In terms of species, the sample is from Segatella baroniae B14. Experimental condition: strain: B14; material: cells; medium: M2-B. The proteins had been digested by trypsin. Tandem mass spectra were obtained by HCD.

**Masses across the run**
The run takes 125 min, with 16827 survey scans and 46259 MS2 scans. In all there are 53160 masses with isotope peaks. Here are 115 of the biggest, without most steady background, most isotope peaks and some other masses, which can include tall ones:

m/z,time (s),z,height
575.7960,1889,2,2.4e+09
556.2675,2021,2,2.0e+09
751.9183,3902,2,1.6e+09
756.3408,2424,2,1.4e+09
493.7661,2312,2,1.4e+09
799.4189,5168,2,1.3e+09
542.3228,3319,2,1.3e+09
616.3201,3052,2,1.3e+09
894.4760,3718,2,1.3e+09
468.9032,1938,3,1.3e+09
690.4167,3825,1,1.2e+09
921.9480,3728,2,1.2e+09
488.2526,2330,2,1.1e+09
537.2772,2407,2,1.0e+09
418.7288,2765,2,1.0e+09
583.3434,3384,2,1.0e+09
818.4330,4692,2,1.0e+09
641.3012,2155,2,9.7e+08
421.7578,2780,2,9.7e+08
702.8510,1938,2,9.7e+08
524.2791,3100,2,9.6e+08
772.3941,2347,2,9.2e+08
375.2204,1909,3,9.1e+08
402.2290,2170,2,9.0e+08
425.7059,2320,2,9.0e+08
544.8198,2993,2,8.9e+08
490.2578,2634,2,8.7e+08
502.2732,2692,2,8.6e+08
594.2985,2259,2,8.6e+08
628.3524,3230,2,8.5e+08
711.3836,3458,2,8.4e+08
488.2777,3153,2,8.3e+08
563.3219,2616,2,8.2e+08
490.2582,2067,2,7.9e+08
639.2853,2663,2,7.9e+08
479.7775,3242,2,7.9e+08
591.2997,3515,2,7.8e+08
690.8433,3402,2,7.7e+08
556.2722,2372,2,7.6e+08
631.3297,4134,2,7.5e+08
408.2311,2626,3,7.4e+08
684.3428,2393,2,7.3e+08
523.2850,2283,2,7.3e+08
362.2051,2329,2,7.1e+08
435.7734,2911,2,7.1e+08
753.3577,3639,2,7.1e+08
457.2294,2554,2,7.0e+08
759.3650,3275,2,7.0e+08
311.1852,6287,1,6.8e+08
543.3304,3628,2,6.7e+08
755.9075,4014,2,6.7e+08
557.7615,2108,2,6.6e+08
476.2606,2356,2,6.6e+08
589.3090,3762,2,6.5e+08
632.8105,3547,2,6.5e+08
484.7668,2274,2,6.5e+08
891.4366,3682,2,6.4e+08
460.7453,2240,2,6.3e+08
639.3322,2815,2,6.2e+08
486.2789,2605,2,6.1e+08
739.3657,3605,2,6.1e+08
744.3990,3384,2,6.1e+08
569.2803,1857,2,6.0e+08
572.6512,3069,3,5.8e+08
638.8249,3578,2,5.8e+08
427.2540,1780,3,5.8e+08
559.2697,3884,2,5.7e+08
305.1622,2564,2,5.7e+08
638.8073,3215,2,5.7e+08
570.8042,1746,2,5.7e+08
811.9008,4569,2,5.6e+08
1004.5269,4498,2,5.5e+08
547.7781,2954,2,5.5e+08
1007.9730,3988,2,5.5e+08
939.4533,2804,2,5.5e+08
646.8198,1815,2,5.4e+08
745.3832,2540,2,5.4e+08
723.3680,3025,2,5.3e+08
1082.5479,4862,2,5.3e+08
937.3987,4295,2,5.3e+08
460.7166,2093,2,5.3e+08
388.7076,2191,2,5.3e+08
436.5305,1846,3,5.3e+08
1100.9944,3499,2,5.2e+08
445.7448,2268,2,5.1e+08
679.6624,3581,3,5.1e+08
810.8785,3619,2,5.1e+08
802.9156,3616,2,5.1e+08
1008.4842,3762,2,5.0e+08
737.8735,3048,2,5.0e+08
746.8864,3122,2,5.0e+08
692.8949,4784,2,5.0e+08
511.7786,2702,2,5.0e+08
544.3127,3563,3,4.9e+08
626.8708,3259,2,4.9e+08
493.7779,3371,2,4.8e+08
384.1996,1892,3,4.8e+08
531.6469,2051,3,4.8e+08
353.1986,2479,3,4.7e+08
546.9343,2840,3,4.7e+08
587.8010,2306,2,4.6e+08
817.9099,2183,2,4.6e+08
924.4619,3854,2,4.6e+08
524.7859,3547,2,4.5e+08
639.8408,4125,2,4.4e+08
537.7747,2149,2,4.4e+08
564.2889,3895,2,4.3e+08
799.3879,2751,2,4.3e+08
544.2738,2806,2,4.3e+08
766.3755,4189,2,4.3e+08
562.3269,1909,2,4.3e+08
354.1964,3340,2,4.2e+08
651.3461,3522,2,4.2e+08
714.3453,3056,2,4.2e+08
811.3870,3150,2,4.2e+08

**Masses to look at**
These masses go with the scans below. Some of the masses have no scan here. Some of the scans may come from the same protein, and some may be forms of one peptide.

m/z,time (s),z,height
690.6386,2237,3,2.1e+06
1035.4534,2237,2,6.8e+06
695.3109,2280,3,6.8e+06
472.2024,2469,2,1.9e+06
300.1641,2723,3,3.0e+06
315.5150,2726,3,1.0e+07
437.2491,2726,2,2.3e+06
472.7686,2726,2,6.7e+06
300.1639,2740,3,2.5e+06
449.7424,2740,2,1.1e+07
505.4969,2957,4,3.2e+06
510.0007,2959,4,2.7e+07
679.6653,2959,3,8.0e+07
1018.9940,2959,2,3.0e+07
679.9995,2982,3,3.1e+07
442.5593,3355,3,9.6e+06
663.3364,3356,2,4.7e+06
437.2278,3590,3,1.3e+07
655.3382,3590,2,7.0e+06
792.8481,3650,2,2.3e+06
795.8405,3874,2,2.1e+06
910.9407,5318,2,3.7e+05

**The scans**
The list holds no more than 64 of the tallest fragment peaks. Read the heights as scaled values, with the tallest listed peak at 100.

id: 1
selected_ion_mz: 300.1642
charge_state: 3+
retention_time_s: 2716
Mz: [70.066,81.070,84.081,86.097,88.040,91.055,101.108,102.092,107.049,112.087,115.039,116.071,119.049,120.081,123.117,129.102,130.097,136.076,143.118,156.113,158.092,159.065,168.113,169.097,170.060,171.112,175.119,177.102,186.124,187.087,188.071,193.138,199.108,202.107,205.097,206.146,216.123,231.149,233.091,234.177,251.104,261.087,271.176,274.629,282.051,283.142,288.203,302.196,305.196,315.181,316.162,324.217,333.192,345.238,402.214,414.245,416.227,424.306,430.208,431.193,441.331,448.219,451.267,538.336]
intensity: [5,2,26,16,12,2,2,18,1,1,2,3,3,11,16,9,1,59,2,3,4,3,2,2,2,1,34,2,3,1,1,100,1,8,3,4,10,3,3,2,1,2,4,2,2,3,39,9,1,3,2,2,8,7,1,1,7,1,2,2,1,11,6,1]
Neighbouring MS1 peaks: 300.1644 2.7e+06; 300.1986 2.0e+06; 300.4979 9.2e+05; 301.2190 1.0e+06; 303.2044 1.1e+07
Candidate peptides:
#1 KGFDYLR - very strong, 99%
Matched peaks: immonium K-17 = 84.081; immonium L/I = 86.097; immonium D = 88.040; a1 = 101.108; immonium R-17 = 112.087; immonium F = 120.081; immonium Y = 136.076; y1-17 = 158.092; b2-18 = 168.113; b2-17 = 169.097; y1 = 175.119; internal-GF-28 = 177.102; b2 = 186.124; internal-GF = 205.097; y2-17 = 271.176; y2 = 288.203; a3 = 305.196; b3-18 = 315.181; b3-17 = 316.162; b3 = 333.192; b4-18 = 430.208; b4-17 = 431.193; b4 = 448.219; y3 = 451.267

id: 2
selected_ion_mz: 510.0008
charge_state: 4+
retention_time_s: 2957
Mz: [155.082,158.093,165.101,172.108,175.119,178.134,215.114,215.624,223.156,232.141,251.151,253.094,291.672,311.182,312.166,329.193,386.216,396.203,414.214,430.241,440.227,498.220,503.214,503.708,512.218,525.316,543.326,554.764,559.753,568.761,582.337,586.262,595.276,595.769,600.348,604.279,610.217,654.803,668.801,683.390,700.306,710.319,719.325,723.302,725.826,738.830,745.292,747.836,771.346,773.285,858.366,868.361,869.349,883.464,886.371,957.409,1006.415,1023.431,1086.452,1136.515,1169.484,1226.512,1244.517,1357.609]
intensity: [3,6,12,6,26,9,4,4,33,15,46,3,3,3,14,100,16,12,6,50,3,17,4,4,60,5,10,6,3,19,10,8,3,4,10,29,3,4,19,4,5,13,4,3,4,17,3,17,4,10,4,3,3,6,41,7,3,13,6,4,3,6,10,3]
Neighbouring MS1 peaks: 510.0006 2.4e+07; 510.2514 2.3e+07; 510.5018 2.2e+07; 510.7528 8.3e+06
Candidate peptides:
#1 HLYGDNADHIAETGLTPGR - very strong, 99%
Matched peaks: internal-PG = 155.082; y1-17 = 158.093; y3(2+) = 165.101; y1 = 175.119; y2-17 = 215.114; y4(2+) = 215.624; a2 = 223.156; y2 = 232.141; b2 = 251.151; internal-DH = 253.094; y6-18(2+) = 291.672; y3-18 = 311.182; y3-17 = 312.166; y3 = 329.193; a3 = 386.216; b3-18 = 396.203; b3 = 414.214; y4 = 430.241; b9-18(2+) = 503.214; b9-17(2+) = 503.708; b9(2+) = 512.218; y5-18 = 525.316; y5 = 543.326; b10-18(2+) = 559.753; b10(2+) = 568.761; y6-18 = 582.337; b5 = 586.262; b11-18(2+) = 595.276; b11-17(2+) = 595.769; y6 = 600.348; b11(2+) = 604.279; b12(2+) = 668.801; y7-18 = 683.390; b6 = 700.306; b13-18(2+) = 710.319; b13(2+) = 719.325; b14-18(2+) = 738.830; b14(2+) = 747.836; b7 = 771.346; b8-18 = 868.361; b8-17 = 869.349; y9-18 = 883.464; b8 = 886.371; b9 = 1023.431; b10 = 1136.515

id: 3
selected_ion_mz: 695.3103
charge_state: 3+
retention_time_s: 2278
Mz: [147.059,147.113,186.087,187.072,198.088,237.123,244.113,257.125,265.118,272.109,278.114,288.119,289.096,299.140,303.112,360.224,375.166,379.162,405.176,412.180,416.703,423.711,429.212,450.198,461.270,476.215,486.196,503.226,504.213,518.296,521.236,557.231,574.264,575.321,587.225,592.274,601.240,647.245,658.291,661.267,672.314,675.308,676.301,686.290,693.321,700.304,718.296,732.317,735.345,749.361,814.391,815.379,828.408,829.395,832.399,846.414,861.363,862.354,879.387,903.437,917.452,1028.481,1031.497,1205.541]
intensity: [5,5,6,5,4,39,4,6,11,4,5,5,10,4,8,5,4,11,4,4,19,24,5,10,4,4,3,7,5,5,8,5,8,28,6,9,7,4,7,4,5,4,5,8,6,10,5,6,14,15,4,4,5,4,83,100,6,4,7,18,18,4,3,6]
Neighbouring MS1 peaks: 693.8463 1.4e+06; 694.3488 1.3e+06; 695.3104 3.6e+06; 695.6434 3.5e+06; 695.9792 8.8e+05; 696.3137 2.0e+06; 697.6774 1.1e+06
Candidate peptides:
#1 TYNAAATGEC(cam)QAPC(pam)GGTNVK - moderate, 75%
Matched peaks: y1 = 147.113; internal-NA = 186.087; internal-GE = 187.072; a2 = 237.123; internal-PC(pam)-28 = 244.113; internal-NAA = 257.125; b2 = 265.118; internal-PC(pam) = 272.109; internal-YN = 278.114; internal-TGE = 288.119; internal-C(cam)Q = 289.096; y3 = 360.224; b3 = 379.162; y8(2+) = 423.711; b4 = 450.198; y4 = 461.270; b5-18 = 503.226; b5-17 = 504.213; y5 = 518.296; b5 = 521.236; b6-18 = 574.264; b6 = 592.274; internal-PC(pam)GGTN = 601.240; b7-18 = 675.308; b7 = 693.321; y7 = 749.361; y8-18 = 828.408; y8-17 = 829.395; y8 = 846.414; b9-17 = 862.354; b9 = 879.387; y9 = 917.452; y10-17 = 1028.481; y11 = 1205.541

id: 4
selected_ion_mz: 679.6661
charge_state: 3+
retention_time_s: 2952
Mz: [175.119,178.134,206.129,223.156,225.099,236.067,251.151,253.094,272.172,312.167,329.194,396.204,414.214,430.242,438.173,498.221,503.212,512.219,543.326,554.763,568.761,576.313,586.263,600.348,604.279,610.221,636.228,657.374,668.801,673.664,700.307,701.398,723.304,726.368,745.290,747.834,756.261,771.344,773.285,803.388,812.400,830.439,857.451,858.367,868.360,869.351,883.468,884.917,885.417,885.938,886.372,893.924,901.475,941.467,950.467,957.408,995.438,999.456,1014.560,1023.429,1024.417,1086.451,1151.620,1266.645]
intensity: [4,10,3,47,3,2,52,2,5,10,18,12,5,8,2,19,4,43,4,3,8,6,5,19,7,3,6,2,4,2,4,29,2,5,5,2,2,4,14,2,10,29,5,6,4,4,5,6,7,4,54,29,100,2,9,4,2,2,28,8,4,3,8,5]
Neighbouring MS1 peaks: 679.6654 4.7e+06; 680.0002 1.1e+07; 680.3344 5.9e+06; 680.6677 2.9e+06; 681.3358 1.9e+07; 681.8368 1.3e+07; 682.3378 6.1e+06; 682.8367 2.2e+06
The same neutral mass as scan 2, in a different charge state and at about the same time. Recurring here: that scan's b11(2+), b12(2+), b14(2+), y1, y3, y4, y5 and y6.
Candidate peptides:
#1 HLYGDNADHIAETGLTPGR - very strong, 99%
Matched peaks: y1 = 175.119; a2 = 223.156; internal-DH-28 = 225.099; b2 = 251.151; internal-DH = 253.094; y3-17 = 312.167; y3 = 329.194; b3-18 = 396.204; b3 = 414.214; y4 = 430.242; internal-NADH = 438.173; b9-18(2+) = 503.212; b9(2+) = 512.219; y5 = 543.326; b10(2+) = 568.761; y11(2+) = 576.313; b5 = 586.263; y6 = 600.348; b11(2+) = 604.279; b12(2+) = 668.801; p-18(3+) = 673.664; b6 = 700.307; y7 = 701.398; y14(2+) = 726.368; b14(2+) = 747.834; b7 = 771.344; y16-18(2+) = 803.388; y8 = 830.439; b8-18 = 868.360; b8-17 = 869.351; y9-18 = 883.468; y17-18(2+) = 884.917; y17-17(2+) = 885.417; b8 = 886.372; y17(2+) = 893.924; y9 = 901.475; y18-18(2+) = 941.467; y18(2+) = 950.467; a9 = 995.438; y10 = 1014.560; b9 = 1023.429; y11 = 1151.620; y12 = 1266.645

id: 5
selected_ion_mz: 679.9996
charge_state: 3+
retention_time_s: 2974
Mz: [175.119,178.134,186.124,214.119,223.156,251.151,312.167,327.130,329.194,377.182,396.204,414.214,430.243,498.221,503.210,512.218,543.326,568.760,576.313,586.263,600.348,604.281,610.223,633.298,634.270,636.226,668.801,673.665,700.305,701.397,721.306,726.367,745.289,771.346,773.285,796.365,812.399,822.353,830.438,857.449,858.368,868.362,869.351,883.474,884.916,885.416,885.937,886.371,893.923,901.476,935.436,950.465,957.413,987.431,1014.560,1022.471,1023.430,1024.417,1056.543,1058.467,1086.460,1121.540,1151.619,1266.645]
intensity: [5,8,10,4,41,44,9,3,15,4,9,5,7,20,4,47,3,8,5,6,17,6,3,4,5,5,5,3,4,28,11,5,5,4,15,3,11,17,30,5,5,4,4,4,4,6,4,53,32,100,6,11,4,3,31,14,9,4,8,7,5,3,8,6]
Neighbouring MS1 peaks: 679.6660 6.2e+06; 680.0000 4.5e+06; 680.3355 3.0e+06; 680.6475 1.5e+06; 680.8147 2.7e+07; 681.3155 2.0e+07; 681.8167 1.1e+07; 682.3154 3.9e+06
Candidate peptides:
#1 HLYGDNADHIAETGLTPGR picked at isotope +1 - very strong, 99%
Matched peaks: y1 = 175.119; a2 = 223.156; b2 = 251.151; y3-17 = 312.167; y3 = 329.194; b3-18 = 396.204; b3 = 414.214; y4 = 430.243; b9-18(2+) = 503.210; b9(2+) = 512.218; y5 = 543.326; b10(2+) = 568.760; y11(2+) = 576.313; b5 = 586.263; y6 = 600.348; b11(2+) = 604.281; b12(2+) = 668.801; p-18(3+) = 673.665; b6 = 700.305; y7 = 701.397; y14(2+) = 726.367; b7 = 771.346; y16(2+) = 812.399; y8 = 830.438; b8-18 = 868.362; b8-17 = 869.351; y17-18(2+) = 884.916; y17-17(2+) = 885.416; b8 = 886.371; y17(2+) = 893.923; y9 = 901.476; y18(2+) = 950.465; y10 = 1014.560; b9 = 1023.430; y11 = 1151.619; y12 = 1266.645

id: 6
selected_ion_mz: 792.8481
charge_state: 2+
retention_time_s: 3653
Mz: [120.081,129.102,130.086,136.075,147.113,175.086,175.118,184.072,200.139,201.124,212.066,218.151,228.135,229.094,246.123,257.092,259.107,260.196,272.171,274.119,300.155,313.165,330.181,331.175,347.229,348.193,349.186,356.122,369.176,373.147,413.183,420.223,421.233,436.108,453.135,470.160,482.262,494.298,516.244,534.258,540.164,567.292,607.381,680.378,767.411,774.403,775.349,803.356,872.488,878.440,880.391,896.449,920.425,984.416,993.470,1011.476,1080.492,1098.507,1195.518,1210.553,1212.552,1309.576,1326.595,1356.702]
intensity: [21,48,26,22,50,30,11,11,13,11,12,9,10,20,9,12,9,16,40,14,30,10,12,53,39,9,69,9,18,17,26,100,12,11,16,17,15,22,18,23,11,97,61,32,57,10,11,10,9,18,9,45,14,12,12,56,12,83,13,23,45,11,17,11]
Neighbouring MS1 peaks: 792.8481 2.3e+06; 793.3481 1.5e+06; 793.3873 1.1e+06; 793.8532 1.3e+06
Candidate peptides:
#1 GSNNNSDESLFAW(ox)K - strong, 90%
Matched peaks: immonium F = 120.081; y1-18 = 129.102; y1-17 = 130.086; y1 = 147.113; internal-SL = 201.124; internal-NN = 229.094; internal-AW(ox)-28 = 246.123; b3 = 259.107; internal-AW(ox) = 274.119; internal-SLF-18 = 330.181; y2-18 = 331.175; internal-SLF = 348.193; y2 = 349.186; b4-17 = 356.122; b4 = 373.147; y3 = 420.223; b5-17 = 470.160; y4 = 567.292; y5 = 680.378; y6 = 767.411; y7-18 = 878.440; y7 = 896.449; y8-18 = 993.470; y8 = 1011.476; y9-18 = 1080.492; y9 = 1098.507; y10-17 = 1195.518; y10 = 1212.552; y11-17 = 1309.576; y11 = 1326.595

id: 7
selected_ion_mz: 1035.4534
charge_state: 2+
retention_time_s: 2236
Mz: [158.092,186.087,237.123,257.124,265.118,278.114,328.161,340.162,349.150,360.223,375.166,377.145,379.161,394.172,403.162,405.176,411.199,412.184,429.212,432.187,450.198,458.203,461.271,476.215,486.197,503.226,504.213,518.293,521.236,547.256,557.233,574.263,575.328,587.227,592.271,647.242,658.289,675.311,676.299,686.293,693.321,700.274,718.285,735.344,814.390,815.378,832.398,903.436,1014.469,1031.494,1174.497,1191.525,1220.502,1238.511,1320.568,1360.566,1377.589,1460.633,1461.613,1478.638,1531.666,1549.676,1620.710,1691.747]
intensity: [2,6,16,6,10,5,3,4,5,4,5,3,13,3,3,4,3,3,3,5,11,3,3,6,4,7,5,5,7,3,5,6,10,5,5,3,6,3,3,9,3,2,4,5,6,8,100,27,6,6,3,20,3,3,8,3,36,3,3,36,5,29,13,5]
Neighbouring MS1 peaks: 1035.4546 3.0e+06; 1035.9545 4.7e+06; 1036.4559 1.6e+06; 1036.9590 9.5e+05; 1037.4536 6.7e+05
Candidate peptides:
#1 TYNAAATGEC(cam)QAPC(cam)GGTNVK - very strong, 99%
Matched peaks: internal-NA-28 = 158.092; internal-NA = 186.087; a2 = 237.123; internal-NAA = 257.124; b2 = 265.118; internal-YN = 278.114; internal-NAAA = 328.161; internal-YNA = 349.150; y3 = 360.223; b3 = 379.161; b4-18 = 432.187; b4 = 450.198; y4 = 461.271; b5-18 = 503.226; b5-17 = 504.213; y5 = 518.293; b5 = 521.236; b6-18 = 574.263; internal-PC(cam)GGTN = 587.227; b6 = 592.271; b7-18 = 675.311; b7-17 = 676.299; b7 = 693.321; y7 = 735.344; y8-18 = 814.390; y8-17 = 815.378; y8 = 832.398; y9 = 903.436; y10-17 = 1014.469; y10 = 1031.494; y11-17 = 1174.497; y11 = 1191.525; b12-18 = 1220.502; b12 = 1238.511; y12 = 1320.568; y13-17 = 1360.566; y13 = 1377.589; y14-18 = 1460.633; y14-17 = 1461.613; y14 = 1478.638; y15-18 = 1531.666; y15 = 1549.676; y16 = 1620.710; y17 = 1691.747

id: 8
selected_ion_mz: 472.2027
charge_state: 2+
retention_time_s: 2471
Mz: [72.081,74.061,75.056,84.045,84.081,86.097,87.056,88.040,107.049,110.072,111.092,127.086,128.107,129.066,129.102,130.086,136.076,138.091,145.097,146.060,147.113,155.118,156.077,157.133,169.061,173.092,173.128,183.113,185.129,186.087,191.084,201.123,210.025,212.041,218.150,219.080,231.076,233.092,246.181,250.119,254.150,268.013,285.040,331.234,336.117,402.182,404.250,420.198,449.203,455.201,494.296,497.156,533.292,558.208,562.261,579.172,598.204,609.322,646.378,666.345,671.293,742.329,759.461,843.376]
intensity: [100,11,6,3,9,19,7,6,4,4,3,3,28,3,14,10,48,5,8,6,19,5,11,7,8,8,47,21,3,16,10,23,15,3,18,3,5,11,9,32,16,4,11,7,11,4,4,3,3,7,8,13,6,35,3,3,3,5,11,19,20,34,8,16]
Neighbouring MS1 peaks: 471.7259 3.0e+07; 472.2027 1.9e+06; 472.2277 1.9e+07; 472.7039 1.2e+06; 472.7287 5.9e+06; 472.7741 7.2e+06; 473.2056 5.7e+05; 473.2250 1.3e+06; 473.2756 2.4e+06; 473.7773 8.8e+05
Candidate peptides: no confident match

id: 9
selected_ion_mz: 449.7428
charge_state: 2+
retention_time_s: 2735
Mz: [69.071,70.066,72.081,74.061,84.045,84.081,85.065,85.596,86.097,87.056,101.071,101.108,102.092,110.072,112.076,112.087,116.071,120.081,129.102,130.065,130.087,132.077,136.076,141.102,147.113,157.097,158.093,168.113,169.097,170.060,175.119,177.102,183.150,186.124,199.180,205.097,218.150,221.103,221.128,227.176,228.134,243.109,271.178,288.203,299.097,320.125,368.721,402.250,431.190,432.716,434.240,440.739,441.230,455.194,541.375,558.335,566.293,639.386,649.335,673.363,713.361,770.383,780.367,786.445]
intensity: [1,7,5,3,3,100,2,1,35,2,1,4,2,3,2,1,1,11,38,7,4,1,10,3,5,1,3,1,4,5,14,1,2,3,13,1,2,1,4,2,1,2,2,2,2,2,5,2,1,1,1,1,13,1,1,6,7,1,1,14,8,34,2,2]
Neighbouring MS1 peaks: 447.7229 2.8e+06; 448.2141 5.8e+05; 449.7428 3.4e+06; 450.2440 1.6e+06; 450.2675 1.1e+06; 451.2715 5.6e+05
Same neutral mass as scan 1, at another charge and at about the same time. Shared peaks include that scan's b2, y1 and y2.
Candidate peptides:
#1 KGFDYLR - very strong, 99%
Matched peaks: immonium K-17 = 84.081; immonium L/I = 86.097; a1 = 101.108; immonium R-17 = 112.087; immonium F = 120.081; immonium Y = 136.076; y1-17 = 158.093; b2-18 = 168.113; b2-17 = 169.097; y1 = 175.119; b2 = 186.124; y2-17 = 271.178; y2 = 288.203; internal-GFD = 320.125; b4-17 = 431.190; y3-17 = 434.240; p-18(2+) = 440.739; p-17(2+) = 441.230; y4 = 566.293; y5 = 713.361; y6 = 770.383

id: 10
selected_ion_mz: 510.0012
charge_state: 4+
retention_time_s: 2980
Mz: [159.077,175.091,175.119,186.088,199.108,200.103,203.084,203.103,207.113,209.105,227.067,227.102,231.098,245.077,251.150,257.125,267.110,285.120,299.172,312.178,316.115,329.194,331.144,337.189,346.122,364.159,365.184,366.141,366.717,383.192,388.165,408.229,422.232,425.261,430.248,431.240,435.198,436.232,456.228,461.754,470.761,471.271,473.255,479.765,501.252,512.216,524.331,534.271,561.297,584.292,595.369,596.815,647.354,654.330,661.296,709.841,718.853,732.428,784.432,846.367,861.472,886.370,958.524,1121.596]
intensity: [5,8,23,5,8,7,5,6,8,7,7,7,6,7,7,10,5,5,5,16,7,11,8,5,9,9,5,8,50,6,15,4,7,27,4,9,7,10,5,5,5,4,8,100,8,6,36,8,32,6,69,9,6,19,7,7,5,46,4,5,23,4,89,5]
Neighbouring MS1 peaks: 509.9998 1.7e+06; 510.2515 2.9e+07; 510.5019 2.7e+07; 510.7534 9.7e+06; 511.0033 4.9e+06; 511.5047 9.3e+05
The same neutral mass as scan 4, at another charge and at about the same time. Shared peaks include scan 4's b2, b8, b9(2+), y1 and y3.
Candidate peptides:
#1 HLYGDNADHIAETGLTPGR - strong, 90%
Matched peaks: y1 = 175.119; y4-17(2+) = 207.113; b2 = 251.150; y3 = 329.194; b9(2+) = 512.216; b8 = 886.370

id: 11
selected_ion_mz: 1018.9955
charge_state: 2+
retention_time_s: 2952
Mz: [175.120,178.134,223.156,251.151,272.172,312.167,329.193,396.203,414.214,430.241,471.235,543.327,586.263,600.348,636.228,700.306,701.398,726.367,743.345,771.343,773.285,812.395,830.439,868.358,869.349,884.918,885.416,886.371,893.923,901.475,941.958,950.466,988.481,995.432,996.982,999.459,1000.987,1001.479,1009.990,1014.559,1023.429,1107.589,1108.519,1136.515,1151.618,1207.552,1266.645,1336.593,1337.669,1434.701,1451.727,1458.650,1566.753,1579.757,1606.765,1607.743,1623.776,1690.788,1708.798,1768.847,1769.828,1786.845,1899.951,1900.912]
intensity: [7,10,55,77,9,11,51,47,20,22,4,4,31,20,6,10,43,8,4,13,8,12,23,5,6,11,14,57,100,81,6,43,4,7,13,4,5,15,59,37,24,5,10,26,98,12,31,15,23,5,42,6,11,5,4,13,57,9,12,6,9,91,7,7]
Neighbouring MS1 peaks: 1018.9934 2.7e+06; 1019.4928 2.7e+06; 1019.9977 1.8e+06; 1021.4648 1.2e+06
The same neutral mass as scan 4, at another charge and at about the same time. Recurring here: scan 4's y8, y9, y10, y11, y12, y14(2+), y17(2+) and y18(2+).
Candidate peptides:
#1 HLYGDNADHIAETGLTPGR - very strong, 99%
Matched peaks: y1 = 175.120; a2 = 223.156; b2 = 251.151; y3-17 = 312.167; y3 = 329.193; b3-18 = 396.203; b3 = 414.214; y4 = 430.241; b4 = 471.235; y5 = 543.327; b5 = 586.263; y6 = 600.348; b6 = 700.306; y7 = 701.398; y14(2+) = 726.367; a7 = 743.345; b7 = 771.343; y16(2+) = 812.395; y8 = 830.439; b8-18 = 868.358; b8-17 = 869.349; y17-18(2+) = 884.918; y17-17(2+) = 885.416; b8 = 886.371; y17(2+) = 893.923; y9 = 901.475; y18-17(2+) = 941.958; y18(2+) = 950.466; a9 = 995.432; p-18(2+) = 1009.990; y10 = 1014.559; b9 = 1023.429; a10 = 1108.519; b10 = 1136.515; y11 = 1151.618; b11 = 1207.552; y12 = 1266.645; b12 = 1336.593; y14-17 = 1434.701; y14 = 1451.727; y15 = 1566.753; a15 = 1579.757; b15 = 1607.743; y16 = 1623.776; b16-18 = 1690.788; b16 = 1708.798; y17-17 = 1769.828; y17 = 1786.845

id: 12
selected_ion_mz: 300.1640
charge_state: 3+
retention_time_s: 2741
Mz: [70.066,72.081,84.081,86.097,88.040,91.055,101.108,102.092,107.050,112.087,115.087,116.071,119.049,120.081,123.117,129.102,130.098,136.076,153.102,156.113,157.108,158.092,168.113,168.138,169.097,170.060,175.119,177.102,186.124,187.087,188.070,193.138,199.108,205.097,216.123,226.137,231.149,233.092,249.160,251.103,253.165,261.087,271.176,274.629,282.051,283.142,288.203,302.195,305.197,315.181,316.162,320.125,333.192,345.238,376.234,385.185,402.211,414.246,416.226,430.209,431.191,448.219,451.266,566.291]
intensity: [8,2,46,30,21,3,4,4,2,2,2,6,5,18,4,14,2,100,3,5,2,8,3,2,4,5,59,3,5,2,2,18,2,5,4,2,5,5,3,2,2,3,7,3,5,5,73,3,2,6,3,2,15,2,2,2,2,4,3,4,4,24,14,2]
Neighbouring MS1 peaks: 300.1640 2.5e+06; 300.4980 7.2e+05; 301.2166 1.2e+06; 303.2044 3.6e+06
The same precursor as scan 1 and at about the same time. Shared peaks include that scan's b2, b3, b4, y1, y2 and y3.
Candidate peptides:
#1 KGFDYLR - very strong, 99%
Matched peaks: immonium K-17 = 84.081; immonium L/I = 86.097; immonium D = 88.040; a1 = 101.108; immonium R-17 = 112.087; immonium F = 120.081; immonium Y = 136.076; y1-18 = 157.108; y1-17 = 158.092; b2-18 = 168.113; b2-17 = 169.097; y1 = 175.119; internal-GF-28 = 177.102; b2 = 186.124; internal-GF = 205.097; y3(2+) = 226.137; y2-17 = 271.176; y2 = 288.203; a3 = 305.197; b3-18 = 315.181; b3-17 = 316.162; internal-GFD = 320.125; b3 = 333.192; b4-18 = 430.209; b4-17 = 431.191; b4 = 448.219; y3 = 451.266; y4 = 566.291

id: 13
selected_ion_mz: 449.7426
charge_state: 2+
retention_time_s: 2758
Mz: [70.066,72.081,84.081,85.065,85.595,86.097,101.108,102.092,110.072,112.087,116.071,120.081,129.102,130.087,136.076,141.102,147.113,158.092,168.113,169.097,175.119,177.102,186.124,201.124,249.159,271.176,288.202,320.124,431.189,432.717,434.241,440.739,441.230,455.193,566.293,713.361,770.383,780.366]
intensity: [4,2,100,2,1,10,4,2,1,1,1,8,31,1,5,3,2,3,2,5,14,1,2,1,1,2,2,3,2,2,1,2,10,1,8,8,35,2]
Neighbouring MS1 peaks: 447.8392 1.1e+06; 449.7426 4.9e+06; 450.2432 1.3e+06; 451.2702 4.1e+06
The same neutral mass as scan 1, at another charge. Shared peaks include that scan's b2, y1 and y2.
Candidate peptides:
#1 KGFDYLR - very strong, 99%
Matched peaks: immonium K-17 = 84.081; immonium L/I = 86.097; a1 = 101.108; immonium R-17 = 112.087; immonium F = 120.081; immonium Y = 136.076; y1-17 = 158.092; b2-18 = 168.113; b2-17 = 169.097; y1 = 175.119; b2 = 186.124; y2-17 = 271.176; y2 = 288.202; internal-GFD = 320.124; b4-17 = 431.189; y3-17 = 434.241; p-18(2+) = 440.739; p-17(2+) = 441.230; y4 = 566.293; y5 = 713.361; y6 = 770.383

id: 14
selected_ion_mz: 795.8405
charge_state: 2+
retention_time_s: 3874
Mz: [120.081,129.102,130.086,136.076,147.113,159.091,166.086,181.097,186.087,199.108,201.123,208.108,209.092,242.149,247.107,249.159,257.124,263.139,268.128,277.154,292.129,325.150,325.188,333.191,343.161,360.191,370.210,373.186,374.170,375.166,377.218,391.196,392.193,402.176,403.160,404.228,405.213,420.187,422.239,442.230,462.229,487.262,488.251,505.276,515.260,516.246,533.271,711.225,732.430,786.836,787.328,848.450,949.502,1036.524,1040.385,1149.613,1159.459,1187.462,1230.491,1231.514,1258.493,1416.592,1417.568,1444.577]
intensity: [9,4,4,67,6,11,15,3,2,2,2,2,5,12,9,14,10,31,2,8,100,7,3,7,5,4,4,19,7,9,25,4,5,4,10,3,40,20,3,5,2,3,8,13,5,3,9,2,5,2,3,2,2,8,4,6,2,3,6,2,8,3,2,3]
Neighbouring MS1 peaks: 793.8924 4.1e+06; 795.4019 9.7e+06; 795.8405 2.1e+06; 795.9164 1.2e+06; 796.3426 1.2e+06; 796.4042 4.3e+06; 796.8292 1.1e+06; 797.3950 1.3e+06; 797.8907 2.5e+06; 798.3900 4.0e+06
Candidate peptides:
#1 GSNNNSDESLFAWK, carrying a sodium ion in place of a proton (+21.982 Da) at an undetermined site - very weak, 35%
Matched peaks: immonium F = 120.081; y1-18 = 129.102; y1-17 = 130.086; y1 = 147.113; immonium W = 159.091; y2 = 333.191; y3 = 404.228; b7 = 711.225; p-18(2+) = 786.836; p-17(2+) = 787.328; b10 = 1040.385; a11 = 1159.459; b11 = 1187.462; a12 = 1230.491; b12 = 1258.493; b13 = 1444.577

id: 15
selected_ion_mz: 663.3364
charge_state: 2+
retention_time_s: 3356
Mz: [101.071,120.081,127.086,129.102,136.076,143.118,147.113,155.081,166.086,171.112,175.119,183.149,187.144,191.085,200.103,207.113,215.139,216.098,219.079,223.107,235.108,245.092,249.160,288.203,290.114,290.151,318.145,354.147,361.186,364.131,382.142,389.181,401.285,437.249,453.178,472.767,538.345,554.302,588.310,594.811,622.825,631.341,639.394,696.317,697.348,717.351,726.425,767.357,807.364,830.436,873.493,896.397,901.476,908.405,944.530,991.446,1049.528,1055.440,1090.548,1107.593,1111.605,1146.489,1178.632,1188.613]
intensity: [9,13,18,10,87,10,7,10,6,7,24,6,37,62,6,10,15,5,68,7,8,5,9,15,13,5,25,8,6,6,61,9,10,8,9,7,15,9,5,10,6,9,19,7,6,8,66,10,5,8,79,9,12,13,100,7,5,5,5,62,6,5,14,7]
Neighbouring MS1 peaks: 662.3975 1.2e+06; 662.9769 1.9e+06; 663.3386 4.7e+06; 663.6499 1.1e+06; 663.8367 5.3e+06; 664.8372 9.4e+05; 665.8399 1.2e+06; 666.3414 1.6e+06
Candidate peptides:
#1 M(ox)AYAFSTHILR - very strong, 99%
Matched peaks: immonium F = 120.081; immonium Y = 136.076; b2-64 = 155.081; y1 = 175.119; a2 = 191.085; internal-AY-28 = 207.113; b2 = 219.079; internal-AY = 235.108; y2 = 288.203; b3-64 = 318.145; a3 = 354.147; b3-18 = 364.131; b3 = 382.142; b4-64 = 389.181; y3 = 401.285; y7(2+) = 437.249; b4 = 453.178; y8(2+) = 472.767; y4 = 538.345; y9(2+) = 554.302; p-64(2+) = 631.341; y5 = 639.394; y6 = 726.425; y7 = 873.493; y8 = 944.530; y9 = 1107.593; y10 = 1178.632
Likely also present: TILDAQAQSYEAYQEEK/3 at m/z 662.98, with y1 = 147.113; b2 = 215.139; y5 = 696.317; y6 = 767.357; y7 = 896.397; y9 = 1146.489

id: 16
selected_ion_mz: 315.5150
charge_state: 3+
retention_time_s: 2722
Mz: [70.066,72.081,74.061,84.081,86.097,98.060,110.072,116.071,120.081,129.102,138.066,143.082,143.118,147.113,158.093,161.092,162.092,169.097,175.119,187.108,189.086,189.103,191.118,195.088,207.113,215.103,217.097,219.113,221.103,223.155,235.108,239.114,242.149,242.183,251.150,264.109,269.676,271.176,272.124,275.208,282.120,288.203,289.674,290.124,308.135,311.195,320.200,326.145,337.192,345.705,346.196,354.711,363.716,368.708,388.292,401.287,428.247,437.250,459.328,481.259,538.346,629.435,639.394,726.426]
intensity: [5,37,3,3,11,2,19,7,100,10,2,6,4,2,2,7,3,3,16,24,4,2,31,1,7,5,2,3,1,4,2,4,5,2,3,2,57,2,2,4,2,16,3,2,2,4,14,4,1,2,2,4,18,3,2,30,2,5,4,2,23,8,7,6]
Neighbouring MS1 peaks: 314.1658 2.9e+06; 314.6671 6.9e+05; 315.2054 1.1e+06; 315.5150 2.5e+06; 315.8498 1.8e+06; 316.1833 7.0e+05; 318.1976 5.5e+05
Against scan 15, the neutral mass is about 381.14 Da lighter. Recurring here: scan 15's y1, y2, y3, y4, y5, y6 and y7(2+).
Candidate peptides:
#1 AFSTHILR - very strong, 99%
Matched peaks: immonium T = 74.061; immonium L/I = 86.097; immonium H = 110.072; immonium F = 120.081; y1-17 = 158.093; internal-ST-28 = 161.092; y1 = 175.119; internal-ST = 189.086; a2 = 191.118; internal-FS-28 = 207.113; internal-FS-18 = 217.097; b2 = 219.113; internal-TH-18 = 221.103; internal-HI-28 = 223.155; internal-FS = 235.108; internal-TH = 239.114; internal-HI = 251.150; y4(2+) = 269.676; y2-17 = 271.176; y2 = 288.203; internal-STH-18 = 308.135; y5-18(2+) = 311.195; y5(2+) = 320.200; internal-STH = 326.145; y6-18(2+) = 354.711; y6(2+) = 363.716; y3 = 401.287; y7-18(2+) = 428.247; y7(2+) = 437.250; y4 = 538.346; y5 = 639.394; y6 = 726.426

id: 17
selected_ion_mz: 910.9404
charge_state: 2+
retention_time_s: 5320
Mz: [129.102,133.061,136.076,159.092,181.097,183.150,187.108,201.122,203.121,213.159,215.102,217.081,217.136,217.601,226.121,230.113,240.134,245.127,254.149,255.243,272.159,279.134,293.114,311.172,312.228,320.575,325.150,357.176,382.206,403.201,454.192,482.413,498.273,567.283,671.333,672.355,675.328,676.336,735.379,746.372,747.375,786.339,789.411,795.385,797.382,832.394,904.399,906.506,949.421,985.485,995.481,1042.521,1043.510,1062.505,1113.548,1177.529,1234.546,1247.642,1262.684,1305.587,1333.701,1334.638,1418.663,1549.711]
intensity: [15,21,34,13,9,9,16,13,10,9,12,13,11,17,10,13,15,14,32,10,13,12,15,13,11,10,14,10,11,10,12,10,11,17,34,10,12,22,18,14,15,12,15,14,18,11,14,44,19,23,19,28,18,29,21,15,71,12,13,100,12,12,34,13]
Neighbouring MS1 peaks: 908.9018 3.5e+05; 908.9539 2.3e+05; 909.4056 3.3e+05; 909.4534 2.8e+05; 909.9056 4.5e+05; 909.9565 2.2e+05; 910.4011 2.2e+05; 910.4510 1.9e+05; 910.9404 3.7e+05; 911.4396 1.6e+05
Candidate peptides:
#1 ATVMLAGDIYDYFWR - very strong, 99%
Matched peaks: immonium Y = 136.076; immonium W = 159.092; b3-18 = 254.149; b3 = 272.159; internal-LAGD = 357.176; b4 = 403.201; b5-18 = 498.273; y4 = 671.333; y6 = 949.421; y7 = 1062.505; y8 = 1177.529; y9 = 1234.546; y10 = 1305.587; y11 = 1418.663; y12 = 1549.711

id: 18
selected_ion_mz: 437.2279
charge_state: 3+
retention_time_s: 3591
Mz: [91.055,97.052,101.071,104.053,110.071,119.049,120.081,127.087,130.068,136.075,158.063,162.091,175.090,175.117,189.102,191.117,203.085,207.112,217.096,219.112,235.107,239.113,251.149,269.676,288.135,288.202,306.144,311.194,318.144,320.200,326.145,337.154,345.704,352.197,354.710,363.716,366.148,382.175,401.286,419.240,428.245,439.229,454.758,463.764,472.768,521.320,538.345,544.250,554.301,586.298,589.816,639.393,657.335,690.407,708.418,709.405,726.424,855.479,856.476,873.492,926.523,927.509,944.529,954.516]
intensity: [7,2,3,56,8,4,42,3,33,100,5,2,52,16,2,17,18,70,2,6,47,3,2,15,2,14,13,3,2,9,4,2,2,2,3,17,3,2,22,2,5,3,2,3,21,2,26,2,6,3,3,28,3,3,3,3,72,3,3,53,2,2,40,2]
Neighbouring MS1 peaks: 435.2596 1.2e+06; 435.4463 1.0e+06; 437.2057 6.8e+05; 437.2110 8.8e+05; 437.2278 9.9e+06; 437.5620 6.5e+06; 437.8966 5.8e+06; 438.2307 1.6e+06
Relative to scan 15, the neutral mass is about 16.00 Da lighter. The peaks in common include that scan's y3, y4, y5, y6, y7, y8, y8(2+) and y9(2+). Shifted by that mass: scan 15's b2 to 203.085, b3 to 366.148.
Candidate peptides:
#1 MAYAFSTHILR - very strong, 99%
Matched peaks: immonium M = 104.053; immonium H = 110.071; immonium F = 120.081; immonium Y = 136.075; a2 = 175.090; y1 = 175.117; internal-AF-28 = 191.117; b2 = 203.085; internal-AY-28 = 207.112; internal-AF = 219.112; internal-AY = 235.107; internal-TH = 239.113; internal-HI = 251.149; y4(2+) = 269.676; y2 = 288.202; internal-AYA = 306.144; y5-18(2+) = 311.194; y5(2+) = 320.200; internal-STH = 326.145; internal-THI = 352.197; y6-18(2+) = 354.710; y6(2+) = 363.716; b3 = 366.148; internal-YAF = 382.175; y3 = 401.286; y7-18(2+) = 428.245; internal-STHI = 439.229; y8-18(2+) = 463.764; y8(2+) = 472.768; y4-17 = 521.320; y4 = 538.345; y9(2+) = 554.301; y10(2+) = 589.816; y5 = 639.393; y6-18 = 708.418; y6-17 = 709.405; y6 = 726.424; y7-18 = 855.479; y7 = 873.492; y8-18 = 926.523; y8-17 = 927.509; y8 = 944.529

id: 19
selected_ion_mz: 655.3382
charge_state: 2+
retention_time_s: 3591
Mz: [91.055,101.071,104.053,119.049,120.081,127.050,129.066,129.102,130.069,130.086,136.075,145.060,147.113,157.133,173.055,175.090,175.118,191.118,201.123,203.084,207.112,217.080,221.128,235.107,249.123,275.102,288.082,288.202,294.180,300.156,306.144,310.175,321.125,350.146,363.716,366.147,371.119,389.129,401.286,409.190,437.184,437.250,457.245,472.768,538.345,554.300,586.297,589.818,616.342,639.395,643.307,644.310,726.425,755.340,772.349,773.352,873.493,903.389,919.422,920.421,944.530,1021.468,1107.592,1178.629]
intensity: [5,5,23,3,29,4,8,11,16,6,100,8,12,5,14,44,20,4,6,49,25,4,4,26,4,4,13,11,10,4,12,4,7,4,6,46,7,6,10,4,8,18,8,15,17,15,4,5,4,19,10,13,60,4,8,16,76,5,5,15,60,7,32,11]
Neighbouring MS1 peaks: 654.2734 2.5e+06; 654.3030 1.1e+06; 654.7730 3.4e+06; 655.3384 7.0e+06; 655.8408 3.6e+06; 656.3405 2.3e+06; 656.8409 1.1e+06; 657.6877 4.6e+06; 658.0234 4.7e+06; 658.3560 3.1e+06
Same neutral mass as scan 18, in a different charge state and at about the same time. The peaks in common include scan 18's y5, y6, y6(2+), y7, y8, y8(2+), y9(2+) and y10(2+).
Candidate peptides:
#1 MAYAFSTHILR - very strong, 99%
Matched peaks: immonium M = 104.053; immonium F = 120.081; immonium Y = 136.075; a2 = 175.090; y1 = 175.118; b2 = 203.084; internal-AY-28 = 207.112; internal-AY = 235.107; y2 = 288.202; internal-AYA = 306.144; y6(2+) = 363.716; b3 = 366.147; y3 = 401.286; a4 = 409.190; b4 = 437.184; y7(2+) = 437.250; y8(2+) = 472.768; y4 = 538.345; y9(2+) = 554.300; y10(2+) = 589.818; y5 = 639.395; y6 = 726.425; y7 = 873.493; y8 = 944.530; y9 = 1107.592; y10 = 1178.629

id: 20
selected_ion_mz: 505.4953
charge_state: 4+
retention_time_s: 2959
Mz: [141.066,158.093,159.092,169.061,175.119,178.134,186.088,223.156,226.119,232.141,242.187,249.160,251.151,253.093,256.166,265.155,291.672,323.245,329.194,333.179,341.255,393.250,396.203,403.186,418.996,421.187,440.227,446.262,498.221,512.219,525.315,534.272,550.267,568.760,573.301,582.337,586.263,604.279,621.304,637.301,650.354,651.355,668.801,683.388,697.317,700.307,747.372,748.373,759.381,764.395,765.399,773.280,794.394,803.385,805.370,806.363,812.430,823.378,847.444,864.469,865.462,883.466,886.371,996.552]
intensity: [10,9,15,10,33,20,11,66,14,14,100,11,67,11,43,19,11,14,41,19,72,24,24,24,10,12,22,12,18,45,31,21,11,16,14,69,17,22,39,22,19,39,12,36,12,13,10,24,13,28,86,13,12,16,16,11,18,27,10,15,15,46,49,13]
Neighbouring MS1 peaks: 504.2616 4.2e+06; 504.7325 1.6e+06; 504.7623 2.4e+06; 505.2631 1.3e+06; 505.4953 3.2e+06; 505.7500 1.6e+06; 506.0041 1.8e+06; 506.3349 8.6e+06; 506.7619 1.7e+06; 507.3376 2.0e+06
Compared with scan 2, this peptide measures about 18.02 Da lighter. The peaks in common include scan 2's b8, b9(2+), b10(2+), b11(2+), b12(2+), y1, y2 and y3. Shifted by that mass: that scan's y5 to 525.315, y6 to 582.337.
Candidate peptides:
#1 HLYGDNADHIAETGLT(-h2o)PGR - strong, 85%
Matched peaks: y1-17 = 158.093; y1 = 175.119; internal-NA = 186.088; a2 = 223.156; y2 = 232.141; b2 = 251.151; internal-DH = 253.093; y6(2+) = 291.672; y3 = 329.194; b3-18 = 396.203; b11(3+) = 403.186; b9(2+) = 512.219; y5 = 525.315; b10(2+) = 568.760; y6 = 582.337; b5 = 586.263; b11(2+) = 604.279; b12(2+) = 668.801; y7 = 683.388; b6 = 700.307; y16(2+) = 803.385; y8 = 812.430; y9-18 = 865.462; y9 = 883.466; b8 = 886.371; y10 = 996.552

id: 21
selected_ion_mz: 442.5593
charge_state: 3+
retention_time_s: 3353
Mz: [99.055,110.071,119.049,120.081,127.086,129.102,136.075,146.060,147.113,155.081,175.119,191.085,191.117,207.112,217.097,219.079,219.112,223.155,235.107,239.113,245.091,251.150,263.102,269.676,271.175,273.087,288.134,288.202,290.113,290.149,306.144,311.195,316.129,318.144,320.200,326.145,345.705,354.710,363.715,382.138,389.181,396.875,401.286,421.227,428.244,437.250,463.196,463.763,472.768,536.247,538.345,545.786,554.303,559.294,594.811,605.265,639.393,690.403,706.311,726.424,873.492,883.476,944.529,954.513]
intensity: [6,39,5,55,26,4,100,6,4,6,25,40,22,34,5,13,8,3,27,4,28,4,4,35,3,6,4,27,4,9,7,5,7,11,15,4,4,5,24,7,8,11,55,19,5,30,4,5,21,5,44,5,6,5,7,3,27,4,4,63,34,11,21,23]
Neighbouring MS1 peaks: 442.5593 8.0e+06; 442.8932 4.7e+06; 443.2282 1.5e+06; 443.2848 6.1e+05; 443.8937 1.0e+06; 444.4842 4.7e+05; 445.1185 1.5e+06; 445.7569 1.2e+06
The same neutral mass as scan 15, at another charge and at about the same time. Shared peaks include scan 15's y4, y5, y6, y7, y7(2+), y8, y8(2+) and y9(2+).
Candidate peptides:
#1 M(ox)AYAFSTHILR - very strong, 99%
Matched peaks: immonium H = 110.071; immonium F = 120.081; immonium Y = 136.075; b2-64 = 155.081; y1 = 175.119; a2 = 191.085; internal-AF-28 = 191.117; internal-AY-28 = 207.112; b2 = 219.079; internal-AF = 219.112; internal-HI-28 = 223.155; internal-AY = 235.107; internal-TH = 239.113; internal-HI = 251.150; y4(2+) = 269.676; y2-17 = 271.175; y2 = 288.202; internal-AYA = 306.144; y5-18(2+) = 311.195; b3-64 = 318.144; y5(2+) = 320.200; internal-STH = 326.145; y6-18(2+) = 354.710; y6(2+) = 363.715; b3 = 382.138; b4-64 = 389.181; y3 = 401.286; p-64(3+) = 421.227; y7-18(2+) = 428.244; y7(2+) = 437.250; b8(2+) = 463.196; y8-18(2+) = 463.763; y8(2+) = 472.768; b5-64 = 536.247; y4 = 538.345; y9-17(2+) = 545.786; y9(2+) = 554.303; y5 = 639.393; y6 = 726.424; y7 = 873.492; y8 = 944.529

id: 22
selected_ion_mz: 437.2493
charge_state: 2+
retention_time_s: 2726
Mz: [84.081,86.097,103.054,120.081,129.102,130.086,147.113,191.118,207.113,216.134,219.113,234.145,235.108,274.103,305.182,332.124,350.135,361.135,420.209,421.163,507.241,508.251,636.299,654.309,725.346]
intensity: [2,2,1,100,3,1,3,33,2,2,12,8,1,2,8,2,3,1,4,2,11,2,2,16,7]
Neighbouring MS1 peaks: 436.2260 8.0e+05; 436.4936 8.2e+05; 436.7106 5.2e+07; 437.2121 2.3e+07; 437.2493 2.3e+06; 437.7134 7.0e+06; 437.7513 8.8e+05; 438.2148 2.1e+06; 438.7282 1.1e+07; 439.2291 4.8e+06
Candidate peptides: no confident match

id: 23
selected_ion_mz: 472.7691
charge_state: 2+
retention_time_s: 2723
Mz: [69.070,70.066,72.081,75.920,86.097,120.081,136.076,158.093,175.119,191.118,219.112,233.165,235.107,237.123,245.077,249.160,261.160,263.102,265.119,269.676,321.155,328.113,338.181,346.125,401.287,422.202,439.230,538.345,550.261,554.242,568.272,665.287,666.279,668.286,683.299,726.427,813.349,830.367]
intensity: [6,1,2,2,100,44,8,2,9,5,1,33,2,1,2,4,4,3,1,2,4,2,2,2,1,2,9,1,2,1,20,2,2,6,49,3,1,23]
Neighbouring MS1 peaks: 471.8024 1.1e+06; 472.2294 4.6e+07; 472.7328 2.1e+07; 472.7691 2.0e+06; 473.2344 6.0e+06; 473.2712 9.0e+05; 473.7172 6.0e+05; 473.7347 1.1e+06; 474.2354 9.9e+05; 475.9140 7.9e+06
Candidate peptides:
#1 AFSTHILR - very weak, 35%
Matched peaks: immonium L/I = 86.097; immonium F = 120.081; y1-17 = 158.093; y1 = 175.119; a2 = 191.118; b2 = 219.112; internal-FS = 235.107; y4-17(2+) = 261.160; y4(2+) = 269.676; y3 = 401.287; internal-STHI = 439.230; y4 = 538.345; y6 = 726.427

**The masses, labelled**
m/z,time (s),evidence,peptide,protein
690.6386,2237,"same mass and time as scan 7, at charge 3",TYNAAATGEC(cam)QAPC(cam)GGTNVK,Putative lipoprotein (D8DY15)
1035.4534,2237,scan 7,TYNAAATGEC(cam)QAPC(cam)GGTNVK,Putative lipoprotein (D8DY15)
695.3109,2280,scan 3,TYNAAATGEC(cam)QAPC(pam)GGTNVK (uncertain),"Putative lipoprotein (D8DY15), if the peptide is right"
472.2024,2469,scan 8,unassigned,-
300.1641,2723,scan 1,KGFDYLR,Putative lipoprotein (D8DY15)
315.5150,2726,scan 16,AFSTHILR,Putative lipoprotein (D8DY15)
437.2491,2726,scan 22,unassigned,-
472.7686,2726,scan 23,AFSTHILR (only a guess),"Putative lipoprotein (D8DY15), if the peptide is right"
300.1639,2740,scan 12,KGFDYLR,Putative lipoprotein (D8DY15)
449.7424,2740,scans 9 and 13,KGFDYLR,Putative lipoprotein (D8DY15)
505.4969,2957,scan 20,HLYGDNADHIAETGLT(-h2o)PGR,Putative lipoprotein (D8DY15)
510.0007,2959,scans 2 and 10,HLYGDNADHIAETGLTPGR,Putative lipoprotein (D8DY15)
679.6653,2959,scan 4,HLYGDNADHIAETGLTPGR,Putative lipoprotein (D8DY15)
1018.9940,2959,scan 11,HLYGDNADHIAETGLTPGR,Putative lipoprotein (D8DY15)
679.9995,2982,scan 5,HLYGDNADHIAETGLTPGR picked at isotope +1,Putative lipoprotein (D8DY15)
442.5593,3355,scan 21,M(ox)AYAFSTHILR,Putative lipoprotein (D8DY15)
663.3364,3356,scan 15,M(ox)AYAFSTHILR,Putative lipoprotein (D8DY15)
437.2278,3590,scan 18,MAYAFSTHILR,Putative lipoprotein (D8DY15)
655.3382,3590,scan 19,MAYAFSTHILR,Putative lipoprotein (D8DY15)
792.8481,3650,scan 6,GSNNNSDESLFAW(ox)K,Putative lipoprotein (D8DY15)
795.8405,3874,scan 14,"GSNNNSDESLFAWK plus a sodium ion in place of a proton (+21.982 Da), site not determined (only a guess)","Putative lipoprotein (D8DY15), if the peptide is right"
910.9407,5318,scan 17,ATVMLAGDIYDYFWR,Putative lipoprotein (D8DY15)

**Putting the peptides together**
- Scans 1, 2, 4, 5, 6, 7, 9, 10, 11, 12, 13, 15, 16, 17, 18, 19, 20 and 21: 7 peptides of Putative lipoprotein (PBR_0364, D8DY15, Segatella baroniae). These scans cover residues 258-271, 334-348, 357-363 and 369-418 of its 585 residues. Scans 3, 14 and 23 may belong here too.